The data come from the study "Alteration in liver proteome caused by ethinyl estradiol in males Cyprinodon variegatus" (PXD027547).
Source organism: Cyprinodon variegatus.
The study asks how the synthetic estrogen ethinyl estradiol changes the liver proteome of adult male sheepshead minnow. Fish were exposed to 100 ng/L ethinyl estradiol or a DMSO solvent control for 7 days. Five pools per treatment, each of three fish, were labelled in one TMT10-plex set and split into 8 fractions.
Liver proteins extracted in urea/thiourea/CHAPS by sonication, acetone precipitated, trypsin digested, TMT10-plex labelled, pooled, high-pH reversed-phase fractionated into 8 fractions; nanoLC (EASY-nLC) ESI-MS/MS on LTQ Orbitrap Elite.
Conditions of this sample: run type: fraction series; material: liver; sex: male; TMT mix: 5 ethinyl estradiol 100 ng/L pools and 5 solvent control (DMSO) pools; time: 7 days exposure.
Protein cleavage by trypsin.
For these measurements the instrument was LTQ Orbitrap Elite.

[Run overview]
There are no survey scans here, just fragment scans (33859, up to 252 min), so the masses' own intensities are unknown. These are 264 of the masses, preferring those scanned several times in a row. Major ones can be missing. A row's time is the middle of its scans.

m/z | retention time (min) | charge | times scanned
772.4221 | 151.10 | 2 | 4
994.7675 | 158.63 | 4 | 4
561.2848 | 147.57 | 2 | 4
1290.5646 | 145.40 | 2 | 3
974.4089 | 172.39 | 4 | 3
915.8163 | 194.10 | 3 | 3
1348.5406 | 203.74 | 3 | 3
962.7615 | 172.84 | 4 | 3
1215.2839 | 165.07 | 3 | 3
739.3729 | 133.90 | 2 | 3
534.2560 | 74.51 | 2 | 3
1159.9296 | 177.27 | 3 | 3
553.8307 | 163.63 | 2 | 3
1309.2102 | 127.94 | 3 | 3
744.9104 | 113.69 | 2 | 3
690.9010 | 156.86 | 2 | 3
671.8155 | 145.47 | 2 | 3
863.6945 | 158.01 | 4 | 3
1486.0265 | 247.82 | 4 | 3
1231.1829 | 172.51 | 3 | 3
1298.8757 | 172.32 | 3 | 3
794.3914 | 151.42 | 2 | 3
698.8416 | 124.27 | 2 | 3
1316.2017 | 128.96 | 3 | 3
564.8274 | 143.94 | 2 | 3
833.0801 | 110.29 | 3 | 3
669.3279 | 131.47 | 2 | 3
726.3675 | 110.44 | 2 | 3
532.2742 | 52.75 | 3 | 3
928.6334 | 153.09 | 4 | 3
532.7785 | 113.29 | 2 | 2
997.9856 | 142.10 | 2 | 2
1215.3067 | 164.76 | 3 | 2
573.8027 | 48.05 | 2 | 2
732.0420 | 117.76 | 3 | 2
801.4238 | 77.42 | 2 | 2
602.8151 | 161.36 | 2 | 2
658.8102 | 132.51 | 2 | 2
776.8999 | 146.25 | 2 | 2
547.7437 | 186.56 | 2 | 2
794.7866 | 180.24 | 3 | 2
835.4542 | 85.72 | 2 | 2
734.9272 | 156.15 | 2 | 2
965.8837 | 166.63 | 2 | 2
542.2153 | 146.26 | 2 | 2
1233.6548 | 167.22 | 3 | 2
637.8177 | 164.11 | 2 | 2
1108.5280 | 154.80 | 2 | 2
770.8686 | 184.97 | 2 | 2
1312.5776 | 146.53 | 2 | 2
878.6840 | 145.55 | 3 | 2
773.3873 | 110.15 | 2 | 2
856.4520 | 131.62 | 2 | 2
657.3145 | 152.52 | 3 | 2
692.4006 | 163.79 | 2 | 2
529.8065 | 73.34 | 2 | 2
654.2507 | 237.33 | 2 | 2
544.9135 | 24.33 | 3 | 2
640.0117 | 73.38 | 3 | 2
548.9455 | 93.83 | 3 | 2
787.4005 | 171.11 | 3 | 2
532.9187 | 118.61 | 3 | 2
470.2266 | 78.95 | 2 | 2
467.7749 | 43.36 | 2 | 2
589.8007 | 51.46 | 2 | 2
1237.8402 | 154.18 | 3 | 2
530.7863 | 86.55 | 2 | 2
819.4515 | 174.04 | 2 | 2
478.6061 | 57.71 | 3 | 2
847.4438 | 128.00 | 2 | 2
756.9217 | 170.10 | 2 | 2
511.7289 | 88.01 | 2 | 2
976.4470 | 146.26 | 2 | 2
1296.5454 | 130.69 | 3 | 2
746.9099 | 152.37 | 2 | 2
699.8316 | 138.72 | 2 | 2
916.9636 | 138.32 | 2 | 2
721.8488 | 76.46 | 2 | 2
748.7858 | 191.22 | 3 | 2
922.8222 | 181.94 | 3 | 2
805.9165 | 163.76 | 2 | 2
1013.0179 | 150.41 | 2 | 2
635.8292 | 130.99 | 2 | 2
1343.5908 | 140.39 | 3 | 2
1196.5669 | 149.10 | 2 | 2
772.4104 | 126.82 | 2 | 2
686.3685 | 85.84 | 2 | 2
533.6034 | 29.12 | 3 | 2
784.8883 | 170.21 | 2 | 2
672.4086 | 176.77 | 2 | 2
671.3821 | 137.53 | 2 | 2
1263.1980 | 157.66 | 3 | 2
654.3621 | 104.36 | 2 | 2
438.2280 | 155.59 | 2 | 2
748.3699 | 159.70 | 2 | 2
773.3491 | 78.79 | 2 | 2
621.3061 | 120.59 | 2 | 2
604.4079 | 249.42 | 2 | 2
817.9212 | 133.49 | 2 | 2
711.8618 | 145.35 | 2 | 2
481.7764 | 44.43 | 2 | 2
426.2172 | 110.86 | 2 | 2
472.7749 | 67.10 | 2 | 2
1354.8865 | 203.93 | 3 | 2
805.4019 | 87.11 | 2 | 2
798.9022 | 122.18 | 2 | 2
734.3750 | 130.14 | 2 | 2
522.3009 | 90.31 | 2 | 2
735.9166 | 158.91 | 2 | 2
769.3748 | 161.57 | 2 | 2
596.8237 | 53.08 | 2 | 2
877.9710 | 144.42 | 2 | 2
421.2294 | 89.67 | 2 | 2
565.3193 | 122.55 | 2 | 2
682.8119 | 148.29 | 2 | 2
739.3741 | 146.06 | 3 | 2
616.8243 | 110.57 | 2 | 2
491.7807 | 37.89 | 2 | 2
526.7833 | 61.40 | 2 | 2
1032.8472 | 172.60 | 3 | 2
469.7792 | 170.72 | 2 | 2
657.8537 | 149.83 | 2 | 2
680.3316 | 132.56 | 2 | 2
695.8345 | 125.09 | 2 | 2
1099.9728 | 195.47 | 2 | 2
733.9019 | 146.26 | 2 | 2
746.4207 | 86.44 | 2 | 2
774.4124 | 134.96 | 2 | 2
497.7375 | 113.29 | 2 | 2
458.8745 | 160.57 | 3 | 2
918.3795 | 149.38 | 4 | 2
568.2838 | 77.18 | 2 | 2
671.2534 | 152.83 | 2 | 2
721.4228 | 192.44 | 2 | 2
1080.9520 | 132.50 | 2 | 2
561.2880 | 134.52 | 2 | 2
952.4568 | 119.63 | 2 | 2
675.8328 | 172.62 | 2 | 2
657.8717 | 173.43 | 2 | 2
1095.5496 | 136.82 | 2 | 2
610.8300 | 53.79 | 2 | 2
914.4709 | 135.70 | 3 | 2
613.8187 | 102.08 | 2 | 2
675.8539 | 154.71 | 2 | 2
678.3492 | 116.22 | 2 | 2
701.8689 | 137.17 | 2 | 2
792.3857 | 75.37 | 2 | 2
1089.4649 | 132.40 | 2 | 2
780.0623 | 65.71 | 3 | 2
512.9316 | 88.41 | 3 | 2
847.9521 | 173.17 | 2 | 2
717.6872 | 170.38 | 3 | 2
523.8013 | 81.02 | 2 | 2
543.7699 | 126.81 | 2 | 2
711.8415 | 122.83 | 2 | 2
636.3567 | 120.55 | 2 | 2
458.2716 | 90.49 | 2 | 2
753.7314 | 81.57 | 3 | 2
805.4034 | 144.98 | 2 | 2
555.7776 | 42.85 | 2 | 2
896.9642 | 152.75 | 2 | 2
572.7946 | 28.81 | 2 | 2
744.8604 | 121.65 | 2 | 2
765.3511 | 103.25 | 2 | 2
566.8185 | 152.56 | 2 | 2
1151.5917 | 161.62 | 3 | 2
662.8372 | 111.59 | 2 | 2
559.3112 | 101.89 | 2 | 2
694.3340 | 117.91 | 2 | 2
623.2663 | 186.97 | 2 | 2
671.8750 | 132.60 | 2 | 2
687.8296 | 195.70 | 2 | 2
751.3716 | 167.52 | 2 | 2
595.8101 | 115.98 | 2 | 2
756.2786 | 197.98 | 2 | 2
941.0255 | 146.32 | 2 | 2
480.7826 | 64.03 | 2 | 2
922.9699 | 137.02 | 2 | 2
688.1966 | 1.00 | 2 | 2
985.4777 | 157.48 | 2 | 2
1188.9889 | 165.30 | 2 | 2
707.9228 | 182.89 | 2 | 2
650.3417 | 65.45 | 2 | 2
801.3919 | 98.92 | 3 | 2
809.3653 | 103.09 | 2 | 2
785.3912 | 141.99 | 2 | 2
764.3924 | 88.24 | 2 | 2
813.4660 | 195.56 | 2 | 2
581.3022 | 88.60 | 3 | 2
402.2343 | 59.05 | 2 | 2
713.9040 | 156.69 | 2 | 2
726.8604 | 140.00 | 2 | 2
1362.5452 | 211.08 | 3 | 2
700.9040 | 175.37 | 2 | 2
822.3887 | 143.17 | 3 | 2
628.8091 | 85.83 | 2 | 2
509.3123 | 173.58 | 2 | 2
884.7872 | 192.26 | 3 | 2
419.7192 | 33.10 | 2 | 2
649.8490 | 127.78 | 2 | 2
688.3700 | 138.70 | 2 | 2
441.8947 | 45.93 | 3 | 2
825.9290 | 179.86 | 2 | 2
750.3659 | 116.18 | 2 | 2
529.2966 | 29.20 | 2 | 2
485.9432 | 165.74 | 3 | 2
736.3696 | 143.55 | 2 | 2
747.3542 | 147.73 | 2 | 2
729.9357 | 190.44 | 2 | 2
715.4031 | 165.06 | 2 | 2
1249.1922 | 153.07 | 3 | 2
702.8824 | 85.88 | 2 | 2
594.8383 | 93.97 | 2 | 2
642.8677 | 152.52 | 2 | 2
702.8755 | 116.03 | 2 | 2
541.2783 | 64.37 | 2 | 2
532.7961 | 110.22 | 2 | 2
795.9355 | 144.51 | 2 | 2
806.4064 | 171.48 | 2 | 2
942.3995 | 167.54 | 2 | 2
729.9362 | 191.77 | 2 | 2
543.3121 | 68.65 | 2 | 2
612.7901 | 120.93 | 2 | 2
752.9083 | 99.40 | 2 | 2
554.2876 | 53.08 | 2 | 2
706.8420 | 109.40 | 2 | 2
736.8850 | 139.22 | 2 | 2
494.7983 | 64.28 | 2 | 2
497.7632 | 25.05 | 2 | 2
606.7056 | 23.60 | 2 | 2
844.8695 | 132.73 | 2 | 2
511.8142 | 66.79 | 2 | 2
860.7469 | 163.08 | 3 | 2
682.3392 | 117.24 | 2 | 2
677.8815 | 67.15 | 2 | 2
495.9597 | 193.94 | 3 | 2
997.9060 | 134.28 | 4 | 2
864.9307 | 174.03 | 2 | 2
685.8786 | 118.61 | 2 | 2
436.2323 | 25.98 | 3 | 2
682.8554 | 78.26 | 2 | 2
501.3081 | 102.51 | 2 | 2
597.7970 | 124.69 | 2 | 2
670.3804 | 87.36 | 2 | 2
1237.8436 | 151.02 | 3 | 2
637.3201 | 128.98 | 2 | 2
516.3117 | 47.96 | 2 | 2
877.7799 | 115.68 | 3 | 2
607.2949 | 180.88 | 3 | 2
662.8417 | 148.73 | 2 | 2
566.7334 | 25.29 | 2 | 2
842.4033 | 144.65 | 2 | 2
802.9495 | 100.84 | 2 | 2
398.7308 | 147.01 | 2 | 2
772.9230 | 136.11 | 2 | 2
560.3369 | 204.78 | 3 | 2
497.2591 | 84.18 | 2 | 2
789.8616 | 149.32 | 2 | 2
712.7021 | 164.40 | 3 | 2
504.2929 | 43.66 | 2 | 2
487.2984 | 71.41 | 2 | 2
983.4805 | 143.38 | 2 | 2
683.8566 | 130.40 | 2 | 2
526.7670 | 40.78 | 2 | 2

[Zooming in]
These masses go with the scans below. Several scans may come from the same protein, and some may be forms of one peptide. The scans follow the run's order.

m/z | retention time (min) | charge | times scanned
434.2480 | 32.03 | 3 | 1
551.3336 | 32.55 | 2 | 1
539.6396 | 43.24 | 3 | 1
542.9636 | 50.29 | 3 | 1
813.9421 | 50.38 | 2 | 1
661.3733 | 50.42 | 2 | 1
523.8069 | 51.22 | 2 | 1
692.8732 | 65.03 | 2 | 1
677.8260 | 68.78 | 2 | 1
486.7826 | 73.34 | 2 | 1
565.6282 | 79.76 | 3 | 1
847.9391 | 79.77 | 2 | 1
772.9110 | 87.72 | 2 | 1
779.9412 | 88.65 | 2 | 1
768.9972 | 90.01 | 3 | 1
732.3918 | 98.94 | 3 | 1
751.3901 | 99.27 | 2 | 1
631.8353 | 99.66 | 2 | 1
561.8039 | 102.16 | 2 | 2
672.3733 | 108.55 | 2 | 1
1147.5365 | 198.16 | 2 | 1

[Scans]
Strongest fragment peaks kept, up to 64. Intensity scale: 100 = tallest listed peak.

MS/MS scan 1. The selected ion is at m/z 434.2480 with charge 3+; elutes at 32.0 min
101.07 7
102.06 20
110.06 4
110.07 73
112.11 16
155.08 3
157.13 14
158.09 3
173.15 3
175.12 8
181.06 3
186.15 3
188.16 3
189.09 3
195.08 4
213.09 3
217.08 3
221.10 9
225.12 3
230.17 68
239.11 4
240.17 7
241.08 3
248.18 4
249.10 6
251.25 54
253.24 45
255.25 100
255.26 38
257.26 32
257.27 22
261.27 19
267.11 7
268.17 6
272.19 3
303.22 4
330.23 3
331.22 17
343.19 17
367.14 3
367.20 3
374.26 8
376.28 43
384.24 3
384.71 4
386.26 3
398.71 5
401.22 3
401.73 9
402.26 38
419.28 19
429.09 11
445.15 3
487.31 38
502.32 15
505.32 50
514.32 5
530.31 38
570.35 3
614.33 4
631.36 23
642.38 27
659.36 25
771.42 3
Top hit: (+229.16)-TAQEHEK(+229.16) 0.95
Protein: Vesicle (multivesicular body) trafficking 1 (A0A3Q2FWD7)
Matched peaks: 376.28 y1; 505.32 y2; 642.38 y3; 771.42 y4; 331.22 b1; 402.26 b2; 530.31 b3; 659.36 b4; 398.71 b5^2; 487.31 y2-18; 384.24 b2-18; 303.22 a1; 374.26 a2; 502.32 a3; 631.36 a4; 101.07 imm(Q); 102.06 imm(E); 110.07 imm(H); 230.17 whole tag

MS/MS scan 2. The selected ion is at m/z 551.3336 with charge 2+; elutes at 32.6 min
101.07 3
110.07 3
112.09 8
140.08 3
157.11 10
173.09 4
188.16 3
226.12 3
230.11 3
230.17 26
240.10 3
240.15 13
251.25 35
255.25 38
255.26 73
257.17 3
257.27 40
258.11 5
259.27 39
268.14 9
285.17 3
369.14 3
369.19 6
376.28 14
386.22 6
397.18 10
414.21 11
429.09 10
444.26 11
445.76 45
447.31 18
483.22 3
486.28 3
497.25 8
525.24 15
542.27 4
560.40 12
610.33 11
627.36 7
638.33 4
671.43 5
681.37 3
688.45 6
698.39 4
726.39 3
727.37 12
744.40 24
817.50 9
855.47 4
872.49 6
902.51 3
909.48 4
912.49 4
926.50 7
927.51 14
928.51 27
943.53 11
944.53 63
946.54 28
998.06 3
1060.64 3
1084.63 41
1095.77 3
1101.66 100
Top hit: RQEQIAK(+229.16) 0.75
Protein: 40S ribosomal protein S6 (A0A3Q2FT16), if the peptide is right
Matched peaks: 376.28 y1; 447.31 y2; 560.40 y3; 688.45 y4; 817.50 y5; 285.17 b2; 414.21 b3; 542.27 b4; 726.39 b6; 671.43 y4-17; 268.14 b2-17; 397.18 b3-17; 525.24 b4-17; 638.33 b5-17; 257.17 a2; 386.22 a3; 698.39 a6; 1101.66 precursor; 101.07 imm(Q); 112.09 imm(R-17); 230.17 whole tag

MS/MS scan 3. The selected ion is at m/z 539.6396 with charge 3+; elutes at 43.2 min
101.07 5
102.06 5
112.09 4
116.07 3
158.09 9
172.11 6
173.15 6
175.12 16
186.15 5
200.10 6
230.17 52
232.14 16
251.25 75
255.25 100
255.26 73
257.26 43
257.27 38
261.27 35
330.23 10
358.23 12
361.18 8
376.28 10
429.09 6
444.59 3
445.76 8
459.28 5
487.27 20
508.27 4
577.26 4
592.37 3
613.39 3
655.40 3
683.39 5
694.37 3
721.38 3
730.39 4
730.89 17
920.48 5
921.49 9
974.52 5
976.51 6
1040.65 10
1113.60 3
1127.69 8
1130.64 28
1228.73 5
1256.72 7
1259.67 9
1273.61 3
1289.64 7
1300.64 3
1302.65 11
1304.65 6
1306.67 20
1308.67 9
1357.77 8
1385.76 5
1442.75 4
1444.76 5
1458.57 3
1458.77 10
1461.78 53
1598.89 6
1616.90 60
Top hit: (+229.16)-QEPVK(+229.16)SEEGR 0.99
Protein: a variant or close relative of Ras homolog gene family, member Ab (A0A3Q2DXK1)
Matched peaks: 175.12 y1; 232.14 y2; 361.18 y3; 577.26 y5; 1130.64 y8; 1259.67 y9; 358.23 b1; 487.27 b2; 683.39 b4; 1040.65 b5; 1127.69 b6; 1256.72 b7; 1385.76 b8; 158.09 y1-17; 1113.60 y8-17; 330.23 a1; 459.28 a2; 655.40 a4; 1228.73 a7; 1357.77 a8; 1616.90 precursor; 101.07 imm(Q); 102.06 imm(E); 112.09 imm(R-17); 230.17 whole tag

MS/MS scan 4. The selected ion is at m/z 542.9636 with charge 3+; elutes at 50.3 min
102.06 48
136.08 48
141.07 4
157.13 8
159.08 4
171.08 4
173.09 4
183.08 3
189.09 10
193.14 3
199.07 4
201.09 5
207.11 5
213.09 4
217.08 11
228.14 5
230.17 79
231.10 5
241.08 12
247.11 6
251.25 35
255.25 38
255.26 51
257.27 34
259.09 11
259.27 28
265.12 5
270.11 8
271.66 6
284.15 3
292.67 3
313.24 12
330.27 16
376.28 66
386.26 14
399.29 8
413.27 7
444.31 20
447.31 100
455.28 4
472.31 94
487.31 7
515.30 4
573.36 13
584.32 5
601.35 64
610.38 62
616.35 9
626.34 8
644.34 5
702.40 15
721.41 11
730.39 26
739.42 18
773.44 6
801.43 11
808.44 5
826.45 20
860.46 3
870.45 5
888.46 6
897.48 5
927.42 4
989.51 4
Top hit: NK(+229.16)EEASEYAK(+229.16) 0.99
Protein: 40S ribosomal protein S6 (A0A3Q2FT16)
Matched peaks: 376.28 y1; 447.31 y2; 610.38 y3; 739.42 y4; 826.45 y5; 897.48 y6; 472.31 b2; 601.35 b3; 730.39 b4; 801.43 b5; 888.46 b6; 721.41 y4-18; 808.44 y5-18; 455.28 b2-17; 228.14 b2-17^2; 584.32 b3-17; 292.67 b3-17^2; 870.45 b6-18; 444.31 a2; 573.36 a3; 702.40 a4; 773.44 a5; 860.46 a6; 141.07 internal AS-18; 159.08 internal AS; 173.09 internal EA-28; 183.08 internal EA-18; 189.09 internal SE-28; 199.07 internal SE-18; 201.09 internal EA; 217.08 internal SE; 231.10 internal EE-28; 241.08 internal EE-18; 259.09 internal EE; 487.31 internal K(+229.16)E; 616.35 internal K(+229.16)EE; 102.06 imm(E); 136.08 imm(Y); 230.17 whole tag

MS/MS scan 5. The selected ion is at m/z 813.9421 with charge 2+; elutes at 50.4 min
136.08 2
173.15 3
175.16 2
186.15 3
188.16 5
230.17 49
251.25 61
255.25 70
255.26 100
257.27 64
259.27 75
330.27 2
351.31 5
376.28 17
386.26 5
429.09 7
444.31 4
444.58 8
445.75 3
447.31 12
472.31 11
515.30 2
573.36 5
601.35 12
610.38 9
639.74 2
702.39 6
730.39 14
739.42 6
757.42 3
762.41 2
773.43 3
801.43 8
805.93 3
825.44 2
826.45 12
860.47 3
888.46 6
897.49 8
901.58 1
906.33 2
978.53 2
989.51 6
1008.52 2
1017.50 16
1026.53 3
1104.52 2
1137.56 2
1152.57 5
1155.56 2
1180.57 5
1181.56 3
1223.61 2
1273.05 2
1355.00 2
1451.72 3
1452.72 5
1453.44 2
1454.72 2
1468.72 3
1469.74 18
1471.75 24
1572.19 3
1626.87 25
Same neutral mass as scan 4, in a different charge state and at about the same time. The peaks in common include that scan's b5, b6, y1, y2, y3, y4, y5 and y6.
Top hit: NK(+229.16)EEASEYAK(+229.16) 0.99
Protein: 40S ribosomal protein S6 (A0A3Q2FT16)
Matched peaks: 376.28 y1; 447.31 y2; 610.38 y3; 739.42 y4; 826.45 y5; 897.49 y6; 1026.53 y7; 1155.56 y8; 472.31 b2; 601.35 b3; 730.39 b4; 801.43 b5; 888.46 b6; 1017.50 b7; 1180.57 b8; 1008.52 y7-18; 1137.56 y8-18; 444.31 a2; 573.36 a3; 702.39 a4; 773.43 a5; 860.47 a6; 989.51 a7; 1152.57 a8; 1626.87 precursor; 136.08 imm(Y); 230.17 whole tag

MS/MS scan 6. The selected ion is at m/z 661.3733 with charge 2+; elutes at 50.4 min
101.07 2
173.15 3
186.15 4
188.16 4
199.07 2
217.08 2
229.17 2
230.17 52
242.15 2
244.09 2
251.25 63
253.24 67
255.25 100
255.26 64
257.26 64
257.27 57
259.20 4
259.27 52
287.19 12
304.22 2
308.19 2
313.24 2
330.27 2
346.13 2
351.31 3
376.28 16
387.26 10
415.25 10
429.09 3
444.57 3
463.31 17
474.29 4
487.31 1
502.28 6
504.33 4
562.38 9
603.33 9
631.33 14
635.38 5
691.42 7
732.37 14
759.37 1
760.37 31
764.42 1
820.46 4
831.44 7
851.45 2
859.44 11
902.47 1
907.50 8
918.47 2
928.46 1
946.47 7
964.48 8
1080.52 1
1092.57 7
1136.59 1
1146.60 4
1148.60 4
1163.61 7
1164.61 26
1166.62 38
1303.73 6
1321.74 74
Top hit: (+229.16)-GQSEEVSK(+229.16) 0.99
Protein: Large ribosomal subunit protein eL24 (A0A3Q2D4U5)
Matched peaks: 376.28 y1; 463.31 y2; 562.38 y3; 691.42 y4; 820.46 y5; 907.50 y6; 287.19 b1; 415.25 b2; 502.28 b3; 631.33 b4; 760.37 b5; 859.44 b6; 946.47 b7; 928.46 b7-18; 259.20 a1; 387.26 a2; 474.29 a3; 603.33 a4; 732.37 a5; 831.44 a6; 918.47 a7; 1321.74 precursor; 101.07 imm(Q); 230.17 whole tag

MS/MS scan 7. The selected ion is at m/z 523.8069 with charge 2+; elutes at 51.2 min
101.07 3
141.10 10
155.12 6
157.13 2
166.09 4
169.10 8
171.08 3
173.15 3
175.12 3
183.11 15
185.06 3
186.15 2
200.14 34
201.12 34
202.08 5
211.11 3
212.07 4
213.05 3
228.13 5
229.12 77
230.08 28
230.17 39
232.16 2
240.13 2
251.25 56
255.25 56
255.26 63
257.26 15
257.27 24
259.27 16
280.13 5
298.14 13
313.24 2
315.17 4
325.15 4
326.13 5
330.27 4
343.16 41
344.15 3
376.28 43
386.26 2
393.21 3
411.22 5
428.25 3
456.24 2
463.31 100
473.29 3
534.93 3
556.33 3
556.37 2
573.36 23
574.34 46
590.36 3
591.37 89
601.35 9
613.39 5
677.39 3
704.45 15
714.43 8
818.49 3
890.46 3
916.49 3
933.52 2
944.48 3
Top hit: LDNIQSK(+229.16) 0.99
Protein: Glutathione S-transferase (A0A3Q2GP25)
Matched peaks: 376.28 y1; 463.31 y2; 591.37 y3; 704.45 y4; 818.49 y5; 933.52 y6; 229.12 b2; 343.16 b3; 456.24 b4; 573.36 y3-18; 574.34 y3-17; 916.49 y6-17; 211.11 b2-18; 325.15 b3-18; 326.13 b3-17; 201.12 a2; 315.17 a3; 428.25 a4; 200.14 internal NI-28; 202.08 internal DN-28; 228.13 internal NI; 230.08 internal DN; 101.07 imm(Q); 230.17 whole tag

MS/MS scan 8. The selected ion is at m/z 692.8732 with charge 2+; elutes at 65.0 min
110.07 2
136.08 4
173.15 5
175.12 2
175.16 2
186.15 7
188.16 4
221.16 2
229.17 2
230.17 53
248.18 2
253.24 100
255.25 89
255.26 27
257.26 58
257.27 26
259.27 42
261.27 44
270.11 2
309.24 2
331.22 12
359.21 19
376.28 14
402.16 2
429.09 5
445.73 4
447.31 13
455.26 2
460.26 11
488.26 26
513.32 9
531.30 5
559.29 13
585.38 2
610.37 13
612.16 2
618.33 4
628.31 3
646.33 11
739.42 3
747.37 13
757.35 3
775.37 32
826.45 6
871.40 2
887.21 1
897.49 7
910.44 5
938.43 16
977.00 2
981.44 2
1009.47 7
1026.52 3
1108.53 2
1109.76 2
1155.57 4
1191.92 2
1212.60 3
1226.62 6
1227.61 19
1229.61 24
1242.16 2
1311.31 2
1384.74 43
Relative to scan 4, this peptide measures about 242.14 Da lighter. Recurring here: that scan's y1, y2, y3, y4, y5 and y6. Shifted by that mass: scan 4's b3 to 359.21 (b1 here), b4 to 488.26 (b2 here), b5 to 559.29 (b3 here), b6 to 646.33 (b4 here).
Top hit: (+229.16)-EEASEYAK(+229.16) 0.99
Protein: 40S ribosomal protein S6 (A0A3Q2FT16)
Matched peaks: 376.28 y1; 447.31 y2; 610.37 y3; 739.42 y4; 826.45 y5; 897.49 y6; 359.21 b1; 488.26 b2; 559.29 b3; 646.33 b4; 775.37 b5; 938.43 b6; 1009.47 b7; 628.31 b4-18; 757.35 b5-18; 331.22 a1; 460.26 a2; 531.30 a3; 618.33 a4; 747.37 a5; 910.44 a6; 1384.74 precursor; 136.08 imm(Y); 230.17 whole tag

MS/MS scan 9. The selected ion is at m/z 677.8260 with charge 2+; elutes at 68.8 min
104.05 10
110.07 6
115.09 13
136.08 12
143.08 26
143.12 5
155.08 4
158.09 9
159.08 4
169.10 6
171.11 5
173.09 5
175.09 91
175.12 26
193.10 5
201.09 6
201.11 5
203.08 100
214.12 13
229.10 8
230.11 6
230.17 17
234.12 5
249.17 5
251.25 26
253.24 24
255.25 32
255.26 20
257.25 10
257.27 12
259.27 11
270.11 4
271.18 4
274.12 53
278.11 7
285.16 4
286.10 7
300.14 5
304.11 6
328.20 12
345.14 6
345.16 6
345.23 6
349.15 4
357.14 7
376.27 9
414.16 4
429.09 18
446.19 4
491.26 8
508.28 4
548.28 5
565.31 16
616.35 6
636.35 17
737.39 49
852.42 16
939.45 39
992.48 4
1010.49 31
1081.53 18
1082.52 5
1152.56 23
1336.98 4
Top hit: AMAAASDTAGYGIR 0.99
Protein: 15-hydroxyprostaglandin dehydrogenase [NAD(+)] (A0A3Q2EKM4)
Matched peaks: 175.12 y1; 345.23 y3; 508.28 y4; 565.31 y5; 636.35 y6; 737.39 y7; 852.42 y8; 939.45 y9; 1010.49 y10; 1081.53 y11; 1152.56 y12; 203.08 b2; 274.12 b3; 345.16 b4; 158.09 y1-17; 271.18 y2-17; 328.20 y3-17; 491.26 y4-17; 548.28 y5-17; 992.48 y10-18; 175.09 a2; 115.09 internal AA-28; 143.08 internal AA; 143.12 internal GI-28; 155.08 internal TA-18; 159.08 internal AS; 171.11 internal GI; 173.09 internal TA; 214.12 internal AAA; 230.11 internal AAS; 278.11 internal GYG; 286.10 internal SDT-18; 304.11 internal SDT; 345.14 internal AASD; 349.15 internal AGYG; 104.05 imm(M); 136.08 imm(Y)

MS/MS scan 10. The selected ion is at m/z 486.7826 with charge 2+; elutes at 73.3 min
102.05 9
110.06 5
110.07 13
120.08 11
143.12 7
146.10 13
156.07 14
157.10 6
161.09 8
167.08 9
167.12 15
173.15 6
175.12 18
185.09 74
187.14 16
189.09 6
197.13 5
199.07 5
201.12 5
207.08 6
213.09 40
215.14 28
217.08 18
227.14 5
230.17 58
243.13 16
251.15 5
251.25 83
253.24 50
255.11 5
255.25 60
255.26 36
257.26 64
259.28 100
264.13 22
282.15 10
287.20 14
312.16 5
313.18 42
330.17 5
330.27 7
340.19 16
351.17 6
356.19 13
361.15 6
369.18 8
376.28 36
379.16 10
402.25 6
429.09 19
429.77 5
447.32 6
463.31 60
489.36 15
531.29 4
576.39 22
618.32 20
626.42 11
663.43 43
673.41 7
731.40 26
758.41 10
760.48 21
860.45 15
Top hit: not identified

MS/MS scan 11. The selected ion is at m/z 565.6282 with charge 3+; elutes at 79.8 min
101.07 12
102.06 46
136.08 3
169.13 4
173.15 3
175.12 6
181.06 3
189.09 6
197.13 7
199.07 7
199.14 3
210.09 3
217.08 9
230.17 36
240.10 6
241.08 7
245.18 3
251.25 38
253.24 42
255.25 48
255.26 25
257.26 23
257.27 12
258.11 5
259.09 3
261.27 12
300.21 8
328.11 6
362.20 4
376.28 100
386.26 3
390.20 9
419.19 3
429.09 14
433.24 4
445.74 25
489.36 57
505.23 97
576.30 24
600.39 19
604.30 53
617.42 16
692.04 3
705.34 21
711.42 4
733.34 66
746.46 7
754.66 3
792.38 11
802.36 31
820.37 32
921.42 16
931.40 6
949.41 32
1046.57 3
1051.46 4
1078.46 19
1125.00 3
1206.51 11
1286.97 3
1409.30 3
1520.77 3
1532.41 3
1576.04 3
Top hit: (+229.16)-C(+57.02)DVESEEQIK(+229.16) 0.99
Protein: 15-hydroxyprostaglandin dehydrogenase [NAD(+)] (A0A3Q2EKM4)
Matched peaks: 376.28 y1; 489.36 y2; 245.18 y2^2; 617.42 y3; 746.46 y4; 390.20 b1; 505.23 b2; 604.30 b3; 733.34 b4; 820.37 b5; 949.41 b6; 1078.46 b7; 1206.51 b8; 600.39 y3-17; 802.36 b5-18; 931.40 b6-18; 362.20 a1; 576.30 a3; 705.34 a4; 792.38 a5; 921.42 a6; 189.09 internal ES-28; 199.07 internal ES-18; 217.08 internal ES; 240.10 internal EQ-18; 241.08 internal EE-18; 258.11 internal EQ; 259.09 internal EE; 101.07 imm(Q); 102.06 imm(E); 230.17 whole tag

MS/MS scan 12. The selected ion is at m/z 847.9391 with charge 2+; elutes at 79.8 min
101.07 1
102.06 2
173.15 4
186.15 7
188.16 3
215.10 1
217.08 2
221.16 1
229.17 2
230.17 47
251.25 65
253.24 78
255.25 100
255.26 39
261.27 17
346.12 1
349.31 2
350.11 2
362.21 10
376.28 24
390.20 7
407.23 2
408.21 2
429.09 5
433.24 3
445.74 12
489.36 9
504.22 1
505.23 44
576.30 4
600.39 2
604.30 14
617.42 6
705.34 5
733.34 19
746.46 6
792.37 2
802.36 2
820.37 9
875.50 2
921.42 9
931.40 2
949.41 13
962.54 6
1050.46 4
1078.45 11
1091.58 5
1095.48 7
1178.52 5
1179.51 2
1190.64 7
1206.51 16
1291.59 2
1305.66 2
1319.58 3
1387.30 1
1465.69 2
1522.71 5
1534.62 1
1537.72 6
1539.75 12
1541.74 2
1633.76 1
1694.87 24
Same neutral mass as scan 11, in a different charge state and at about the same time. Shared peaks include scan 11's b5, b6, b7, b8, y1, y2, y3 and y4.
Top hit: (+229.16)-C(+57.02)DVESEEQIK(+229.16) 0.99
Protein: 15-hydroxyprostaglandin dehydrogenase [NAD(+)] (A0A3Q2EKM4)
Matched peaks: 376.28 y1; 489.36 y2; 617.42 y3; 746.46 y4; 875.50 y5; 962.54 y6; 1091.58 y7; 1190.64 y8; 1305.66 y9; 390.20 b1; 505.23 b2; 604.30 b3; 733.34 b4; 820.37 b5; 949.41 b6; 1078.45 b7; 1206.51 b8; 600.39 y3-17; 802.36 b5-18; 931.40 b6-18; 362.21 a1; 576.30 a3; 705.34 a4; 792.37 a5; 921.42 a6; 1050.46 a7; 1178.52 a8; 1694.87 precursor; 346.12 internal ESE; 101.07 imm(Q); 102.06 imm(E); 230.17 whole tag

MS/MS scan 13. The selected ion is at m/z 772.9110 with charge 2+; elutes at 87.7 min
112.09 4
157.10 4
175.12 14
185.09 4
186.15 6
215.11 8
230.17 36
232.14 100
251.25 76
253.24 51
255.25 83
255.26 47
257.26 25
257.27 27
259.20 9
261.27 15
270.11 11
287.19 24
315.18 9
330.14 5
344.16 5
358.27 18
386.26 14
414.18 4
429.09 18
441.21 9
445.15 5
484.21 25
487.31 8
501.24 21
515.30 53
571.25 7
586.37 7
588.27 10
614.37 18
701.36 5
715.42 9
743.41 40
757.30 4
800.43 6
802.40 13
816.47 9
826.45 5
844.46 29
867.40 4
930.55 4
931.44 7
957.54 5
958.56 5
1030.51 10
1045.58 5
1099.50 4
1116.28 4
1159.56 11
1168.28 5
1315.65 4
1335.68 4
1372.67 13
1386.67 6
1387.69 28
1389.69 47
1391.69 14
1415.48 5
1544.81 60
Top hit: (+229.16)-GVEVETISPGDGR 0.99
Protein: peptidylprolyl isomerase (A0A3Q2CY40)
Matched peaks: 175.12 y1; 232.14 y2; 501.24 y5; 588.27 y6; 701.36 y7; 802.40 y8; 931.44 y9; 1030.51 y10; 1159.56 y11; 287.19 b1; 386.26 b2; 515.30 b3; 614.37 b4; 743.41 b5; 844.46 b6; 957.54 b7; 215.11 y2-17; 330.14 y3-17; 484.21 y5-17; 571.25 y6-17; 826.45 b6-18; 259.20 a1; 358.27 a2; 487.31 a3; 586.37 a4; 715.42 a5; 816.47 a6; 1544.81 precursor; 157.10 internal SP-28; 185.09 internal SP; 270.11 internal PGD; 112.09 imm(R-17); 230.17 whole tag

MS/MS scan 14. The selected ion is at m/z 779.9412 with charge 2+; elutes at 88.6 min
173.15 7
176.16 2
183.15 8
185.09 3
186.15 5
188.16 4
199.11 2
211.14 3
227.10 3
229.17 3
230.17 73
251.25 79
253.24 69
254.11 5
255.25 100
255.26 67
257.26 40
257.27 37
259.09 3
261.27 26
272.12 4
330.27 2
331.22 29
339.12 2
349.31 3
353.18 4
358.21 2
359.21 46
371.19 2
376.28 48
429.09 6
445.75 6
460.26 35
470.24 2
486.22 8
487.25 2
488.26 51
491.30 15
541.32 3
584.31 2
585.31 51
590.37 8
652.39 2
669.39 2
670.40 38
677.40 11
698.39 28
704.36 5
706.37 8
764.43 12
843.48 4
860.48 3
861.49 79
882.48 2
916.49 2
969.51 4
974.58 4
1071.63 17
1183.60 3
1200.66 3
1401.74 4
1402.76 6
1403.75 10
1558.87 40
Top hit: (+229.16)-EEPIPSSVDK(+229.16) 0.99
Protein: inorganic diphosphatase (A0A3Q2E7E2)
Matched peaks: 376.28 y1; 491.30 y2; 590.37 y3; 677.40 y4; 764.43 y5; 861.49 y6; 974.58 y7; 1071.63 y8; 1200.66 y9; 359.21 b1; 488.26 b2; 585.31 b3; 698.39 b4; 882.48 b6; 969.51 b7; 1183.60 b9; 843.48 y6-18; 470.24 b2-18; 331.22 a1; 460.26 a2; 670.40 a4; 1558.87 precursor; 254.11 internal PSS-18; 272.12 internal PSS; 371.19 internal PSSV; 486.22 internal PSSVD; 230.17 whole tag

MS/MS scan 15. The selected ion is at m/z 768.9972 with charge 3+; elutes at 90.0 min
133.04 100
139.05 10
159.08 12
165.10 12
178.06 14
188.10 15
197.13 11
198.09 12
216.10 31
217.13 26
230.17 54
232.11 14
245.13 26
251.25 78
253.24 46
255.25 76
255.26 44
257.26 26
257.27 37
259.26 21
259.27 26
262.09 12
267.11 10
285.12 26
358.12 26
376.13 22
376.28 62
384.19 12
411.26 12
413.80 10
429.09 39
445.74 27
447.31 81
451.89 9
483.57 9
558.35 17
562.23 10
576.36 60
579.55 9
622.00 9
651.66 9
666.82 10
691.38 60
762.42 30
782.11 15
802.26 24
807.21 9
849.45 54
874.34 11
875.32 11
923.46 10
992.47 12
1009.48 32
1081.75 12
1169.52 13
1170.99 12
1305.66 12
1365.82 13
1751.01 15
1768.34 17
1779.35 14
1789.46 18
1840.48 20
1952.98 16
Top hit: NTC(+57.02)VSAGDSPFC(+57.02)C(+57.02)SADEAK(+229.16) 0.99
Protein: inorganic diphosphatase (A0A3Q2E7E2)
Matched peaks: 376.28 y1; 447.31 y2; 576.36 y3; 691.38 y4; 762.42 y5; 849.45 y6; 1009.48 y7; 1169.52 y8; 216.10 b2; 376.13 b3; 562.23 b5; 558.35 y3-18; 198.09 b2-18; 358.12 b3-18; 874.34 b9-18; 875.32 b9-17; 188.10 a2; 133.04 imm(C(cam)); 230.17 whole tag

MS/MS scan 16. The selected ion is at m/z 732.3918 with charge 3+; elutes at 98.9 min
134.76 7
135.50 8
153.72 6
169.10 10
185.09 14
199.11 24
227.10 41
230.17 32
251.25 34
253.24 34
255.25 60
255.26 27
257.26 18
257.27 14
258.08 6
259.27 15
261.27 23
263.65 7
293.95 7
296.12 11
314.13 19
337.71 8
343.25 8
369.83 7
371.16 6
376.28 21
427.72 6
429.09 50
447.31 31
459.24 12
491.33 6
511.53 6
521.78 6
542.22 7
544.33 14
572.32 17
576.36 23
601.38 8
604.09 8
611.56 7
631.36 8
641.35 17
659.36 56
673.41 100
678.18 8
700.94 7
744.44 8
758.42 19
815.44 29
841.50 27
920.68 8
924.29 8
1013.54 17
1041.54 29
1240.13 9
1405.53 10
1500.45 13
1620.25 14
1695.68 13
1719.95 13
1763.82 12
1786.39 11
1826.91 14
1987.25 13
Top hit: (+229.16)-DNLSVGPEPESPAPEAK(+229.16) 0.99
Protein: Jupiter microtubule associated homolog 2 (A0A3Q2D6X6)
Matched peaks: 376.28 y1; 447.31 y2; 576.36 y3; 673.41 y4; 744.44 y5; 841.50 y6; 459.24 b2; 572.32 b3; 659.36 b4; 758.42 b5; 815.44 b6; 1041.54 b8; 641.35 b4-18; 544.33 a3; 631.36 a4; 1013.54 a8; 296.12 internal PES-18; 314.13 internal PES; 230.17 whole tag

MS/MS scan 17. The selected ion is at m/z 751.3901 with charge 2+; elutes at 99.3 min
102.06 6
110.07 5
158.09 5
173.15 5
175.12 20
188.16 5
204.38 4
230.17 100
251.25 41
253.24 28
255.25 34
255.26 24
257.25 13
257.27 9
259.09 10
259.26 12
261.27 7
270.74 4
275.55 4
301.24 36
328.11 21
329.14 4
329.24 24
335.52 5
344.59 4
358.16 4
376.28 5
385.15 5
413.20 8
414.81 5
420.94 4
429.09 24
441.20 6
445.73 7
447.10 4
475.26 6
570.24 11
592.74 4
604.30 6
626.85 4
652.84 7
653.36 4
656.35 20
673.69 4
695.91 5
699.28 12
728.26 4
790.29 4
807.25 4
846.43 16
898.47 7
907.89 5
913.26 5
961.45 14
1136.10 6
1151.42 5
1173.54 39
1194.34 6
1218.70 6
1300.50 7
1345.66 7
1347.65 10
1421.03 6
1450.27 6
Top hit: (+229.16)-VPDDLEEVSNR 0.90
Protein: NCBP2 antisense 2 (head to head) (A0A3Q2CXK2)
Matched peaks: 175.12 y1; 475.26 y4; 604.30 y5; 846.43 y7; 961.45 y8; 1173.54 y10; 329.24 b1; 656.35 b4; 898.47 b6; 158.09 y1-17; 301.24 a1; 328.11 internal PDD; 358.16 internal DLE; 441.20 internal PDDL; 570.24 internal PDDLE; 699.28 internal PDDLEE; 102.06 imm(E); 230.17 whole tag

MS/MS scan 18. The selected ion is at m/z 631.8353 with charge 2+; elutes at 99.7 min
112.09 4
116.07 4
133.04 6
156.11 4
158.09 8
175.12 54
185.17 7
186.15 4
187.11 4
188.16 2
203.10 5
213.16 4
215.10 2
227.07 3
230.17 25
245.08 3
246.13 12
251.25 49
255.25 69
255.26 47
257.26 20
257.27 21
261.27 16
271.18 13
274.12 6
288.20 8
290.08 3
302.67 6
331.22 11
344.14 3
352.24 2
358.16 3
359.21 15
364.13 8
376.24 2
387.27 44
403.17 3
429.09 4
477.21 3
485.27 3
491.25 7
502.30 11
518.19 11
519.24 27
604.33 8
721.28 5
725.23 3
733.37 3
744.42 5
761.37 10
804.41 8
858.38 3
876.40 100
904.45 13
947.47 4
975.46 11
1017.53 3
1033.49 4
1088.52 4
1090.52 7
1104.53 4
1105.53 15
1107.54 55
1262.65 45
Top hit: (+229.16)-EC(+57.02)IEDVIR 0.99
Protein: alanine transaminase (A0A3Q2EGZ6)
Matched peaks: 175.12 y1; 288.20 y2; 387.27 y3; 502.30 y4; 744.42 y6; 904.45 y7; 359.21 b1; 519.24 b2; 761.37 b4; 876.40 b5; 975.46 b6; 158.09 y1-17; 271.18 y2-17; 485.27 y4-17; 858.38 b5-18; 331.22 a1; 491.25 a2; 604.33 a3; 733.37 a4; 947.47 a6; 185.17 internal VI-28; 187.11 internal DV-28; 213.16 internal VI; 215.10 internal DV; 227.07 internal ED-18; 245.08 internal ED; 246.13 internal C(+57.02)I-28; 274.12 internal C(+57.02)I; 344.14 internal EDV; 358.16 internal IED; 403.17 internal C(+57.02)IE; 518.19 internal C(+57.02)IED; 112.09 imm(R-17); 133.04 imm(C(cam)); 230.17 whole tag

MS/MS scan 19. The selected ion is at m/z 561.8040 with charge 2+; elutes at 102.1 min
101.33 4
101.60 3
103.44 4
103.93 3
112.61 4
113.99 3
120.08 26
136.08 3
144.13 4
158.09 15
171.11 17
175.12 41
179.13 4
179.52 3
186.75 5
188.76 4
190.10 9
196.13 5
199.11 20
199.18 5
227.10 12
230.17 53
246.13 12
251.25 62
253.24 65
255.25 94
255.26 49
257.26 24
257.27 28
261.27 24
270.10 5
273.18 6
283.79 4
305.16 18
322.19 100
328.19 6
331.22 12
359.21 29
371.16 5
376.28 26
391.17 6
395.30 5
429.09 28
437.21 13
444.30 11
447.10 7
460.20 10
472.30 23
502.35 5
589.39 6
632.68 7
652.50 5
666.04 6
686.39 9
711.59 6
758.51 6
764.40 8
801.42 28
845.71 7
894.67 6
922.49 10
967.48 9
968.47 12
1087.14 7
Top hit: (+229.16)-ELVDDFR 0.60
Protein: RAD50-interacting protein 1 (A0A3Q2D5L1), if the peptide is right
Matched peaks: 175.12 y1; 322.19 y2; 437.21 y3; 764.40 y6; 359.21 b1; 472.30 b2; 686.39 b4; 801.42 b5; 158.09 y1-17; 305.16 y2-17; 331.22 a1; 444.30 a2; 328.19 internal LVD; 120.08 imm(F); 230.17 whole tag

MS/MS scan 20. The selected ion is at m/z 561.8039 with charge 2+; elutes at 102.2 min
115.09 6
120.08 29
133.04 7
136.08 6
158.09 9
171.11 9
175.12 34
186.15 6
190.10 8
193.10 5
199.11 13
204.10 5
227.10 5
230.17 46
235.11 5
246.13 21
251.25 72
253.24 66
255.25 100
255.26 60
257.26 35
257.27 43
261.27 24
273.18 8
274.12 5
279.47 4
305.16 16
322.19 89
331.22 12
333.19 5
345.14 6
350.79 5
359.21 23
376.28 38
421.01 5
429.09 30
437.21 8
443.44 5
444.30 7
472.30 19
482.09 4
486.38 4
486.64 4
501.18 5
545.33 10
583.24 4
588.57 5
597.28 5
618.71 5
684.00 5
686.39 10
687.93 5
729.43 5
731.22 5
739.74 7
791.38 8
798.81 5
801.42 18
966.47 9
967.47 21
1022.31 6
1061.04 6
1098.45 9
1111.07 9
Top hit: (+229.16)-ELVDDFR 0.65
Protein: RAD50-interacting protein 1 (A0A3Q2D5L1), if the peptide is right
Matched peaks: 175.12 y1; 322.19 y2; 437.21 y3; 359.21 b1; 472.30 b2; 686.39 b4; 801.42 b5; 158.09 y1-17; 305.16 y2-17; 331.22 a1; 444.30 a2; 120.08 imm(F); 230.17 whole tag

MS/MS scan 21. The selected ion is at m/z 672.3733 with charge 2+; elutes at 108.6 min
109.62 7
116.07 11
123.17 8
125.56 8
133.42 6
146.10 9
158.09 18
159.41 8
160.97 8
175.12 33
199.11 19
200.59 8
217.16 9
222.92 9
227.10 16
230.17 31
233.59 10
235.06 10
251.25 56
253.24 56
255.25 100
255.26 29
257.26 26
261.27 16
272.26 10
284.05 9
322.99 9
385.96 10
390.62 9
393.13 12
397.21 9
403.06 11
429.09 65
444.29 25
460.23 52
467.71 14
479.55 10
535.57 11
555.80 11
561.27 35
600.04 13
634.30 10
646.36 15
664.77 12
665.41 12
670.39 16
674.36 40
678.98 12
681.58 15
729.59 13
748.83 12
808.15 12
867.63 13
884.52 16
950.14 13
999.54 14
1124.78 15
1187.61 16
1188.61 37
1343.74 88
Top hit: (+229.16)-DDTLPELGVR 0.85
Protein: Cysteine--tRNA ligase, cytoplasmic (A0A3Q2GJB7)
Matched peaks: 175.12 y1; 444.29 y4; 670.39 y6; 884.52 y8; 999.54 y9; 460.23 b2; 561.27 b3; 674.36 b4; 158.09 y1-17; 646.36 a4; 1343.74 precursor; 397.21 internal PELG; 230.17 whole tag

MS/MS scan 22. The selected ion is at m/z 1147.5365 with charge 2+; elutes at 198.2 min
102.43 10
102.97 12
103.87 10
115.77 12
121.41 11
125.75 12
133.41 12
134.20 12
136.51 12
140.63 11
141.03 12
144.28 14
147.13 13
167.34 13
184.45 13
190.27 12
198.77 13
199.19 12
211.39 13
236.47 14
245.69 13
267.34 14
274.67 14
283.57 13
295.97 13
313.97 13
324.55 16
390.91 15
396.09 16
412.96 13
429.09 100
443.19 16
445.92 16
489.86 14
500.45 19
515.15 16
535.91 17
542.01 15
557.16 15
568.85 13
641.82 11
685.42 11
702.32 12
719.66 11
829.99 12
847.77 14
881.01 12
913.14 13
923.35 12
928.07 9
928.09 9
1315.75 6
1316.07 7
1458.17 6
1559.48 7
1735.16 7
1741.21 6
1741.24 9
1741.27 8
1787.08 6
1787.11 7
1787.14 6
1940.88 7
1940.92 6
Top hit: unknown

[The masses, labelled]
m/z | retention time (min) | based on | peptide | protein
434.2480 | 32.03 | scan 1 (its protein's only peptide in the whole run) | (+229.16)-TAQEHEK(+229.16) | Vesicle (multivesicular body) trafficking 1 (A0A3Q2FWD7) (rests on one peptide)
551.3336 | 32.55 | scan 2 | RQEQIAK(+229.16) (uncertain) | 40S ribosomal protein S6 (A0A3Q2FT16), if the peptide is right
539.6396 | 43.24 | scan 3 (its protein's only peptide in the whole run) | (+229.16)-QEPVK(+229.16)SEEGR | a variant or close relative of Ras homolog gene family, member Ab (A0A3Q2DXK1) (rests on one peptide)
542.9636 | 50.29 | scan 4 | NK(+229.16)EEASEYAK(+229.16) | 40S ribosomal protein S6 (A0A3Q2FT16)
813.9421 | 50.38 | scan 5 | NK(+229.16)EEASEYAK(+229.16) | 40S ribosomal protein S6 (A0A3Q2FT16)
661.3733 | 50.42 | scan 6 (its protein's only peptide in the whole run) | (+229.16)-GQSEEVSK(+229.16) | Large ribosomal subunit protein eL24 (A0A3Q2D4U5) (rests on one peptide)
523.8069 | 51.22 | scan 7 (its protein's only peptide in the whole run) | LDNIQSK(+229.16) | Glutathione S-transferase (A0A3Q2GP25) (rests on one peptide)
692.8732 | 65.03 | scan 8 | (+229.16)-EEASEYAK(+229.16) | 40S ribosomal protein S6 (A0A3Q2FT16)
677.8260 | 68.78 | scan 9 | AMAAASDTAGYGIR | 15-hydroxyprostaglandin dehydrogenase [NAD(+)] (A0A3Q2EKM4)
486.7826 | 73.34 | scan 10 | unknown | -
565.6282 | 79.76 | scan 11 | (+229.16)-C(+57.02)DVESEEQIK(+229.16) | 15-hydroxyprostaglandin dehydrogenase [NAD(+)] (A0A3Q2EKM4)
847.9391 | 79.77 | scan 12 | (+229.16)-C(+57.02)DVESEEQIK(+229.16) | 15-hydroxyprostaglandin dehydrogenase [NAD(+)] (A0A3Q2EKM4)
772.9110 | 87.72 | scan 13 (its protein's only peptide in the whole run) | (+229.16)-GVEVETISPGDGR | peptidylprolyl isomerase (A0A3Q2CY40) (rests on one peptide)
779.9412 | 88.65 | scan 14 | (+229.16)-EEPIPSSVDK(+229.16) | inorganic diphosphatase (A0A3Q2E7E2)
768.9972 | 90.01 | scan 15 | NTC(+57.02)VSAGDSPFC(+57.02)C(+57.02)SADEAK(+229.16) | inorganic diphosphatase (A0A3Q2E7E2)
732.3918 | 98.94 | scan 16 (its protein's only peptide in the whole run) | (+229.16)-DNLSVGPEPESPAPEAK(+229.16) | Jupiter microtubule associated homolog 2 (A0A3Q2D6X6) (rests on one peptide)
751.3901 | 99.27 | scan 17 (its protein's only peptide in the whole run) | (+229.16)-VPDDLEEVSNR | NCBP2 antisense 2 (head to head) (A0A3Q2CXK2) (rests on one peptide)
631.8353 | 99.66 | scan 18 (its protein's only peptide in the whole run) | (+229.16)-EC(+57.02)IEDVIR | alanine transaminase (A0A3Q2EGZ6) (rests on one peptide)
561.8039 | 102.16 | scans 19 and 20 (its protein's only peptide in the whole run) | (+229.16)-ELVDDFR (uncertain) | RAD50-interacting protein 1 (A0A3Q2D5L1), if the peptide is right (rests on one peptide)
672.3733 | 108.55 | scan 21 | (+229.16)-DDTLPELGVR | Cysteine--tRNA ligase, cytoplasmic (A0A3Q2GJB7)
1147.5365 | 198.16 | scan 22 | unknown | -

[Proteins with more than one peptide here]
- Scans 4, 5 and 8: 2 peptides of 40S ribosomal protein S6 (A0A3Q2FT16). These scans cover residues 202-211 of its 249 residues. Scan 2 may belong here too.
- Scans 9, 11 and 12: 2 peptides of 15-hydroxyprostaglandin dehydrogenase [NAD(+)] (A0A3Q2EKM4). These scans cover residues 63-72 and 164-177 of its 258 residues.
- Scans 14 and 15: 2 peptides of inorganic diphosphatase (A0A3Q2E7E2). These scans cover residues 278-296 and 308-317 of its 324 residues.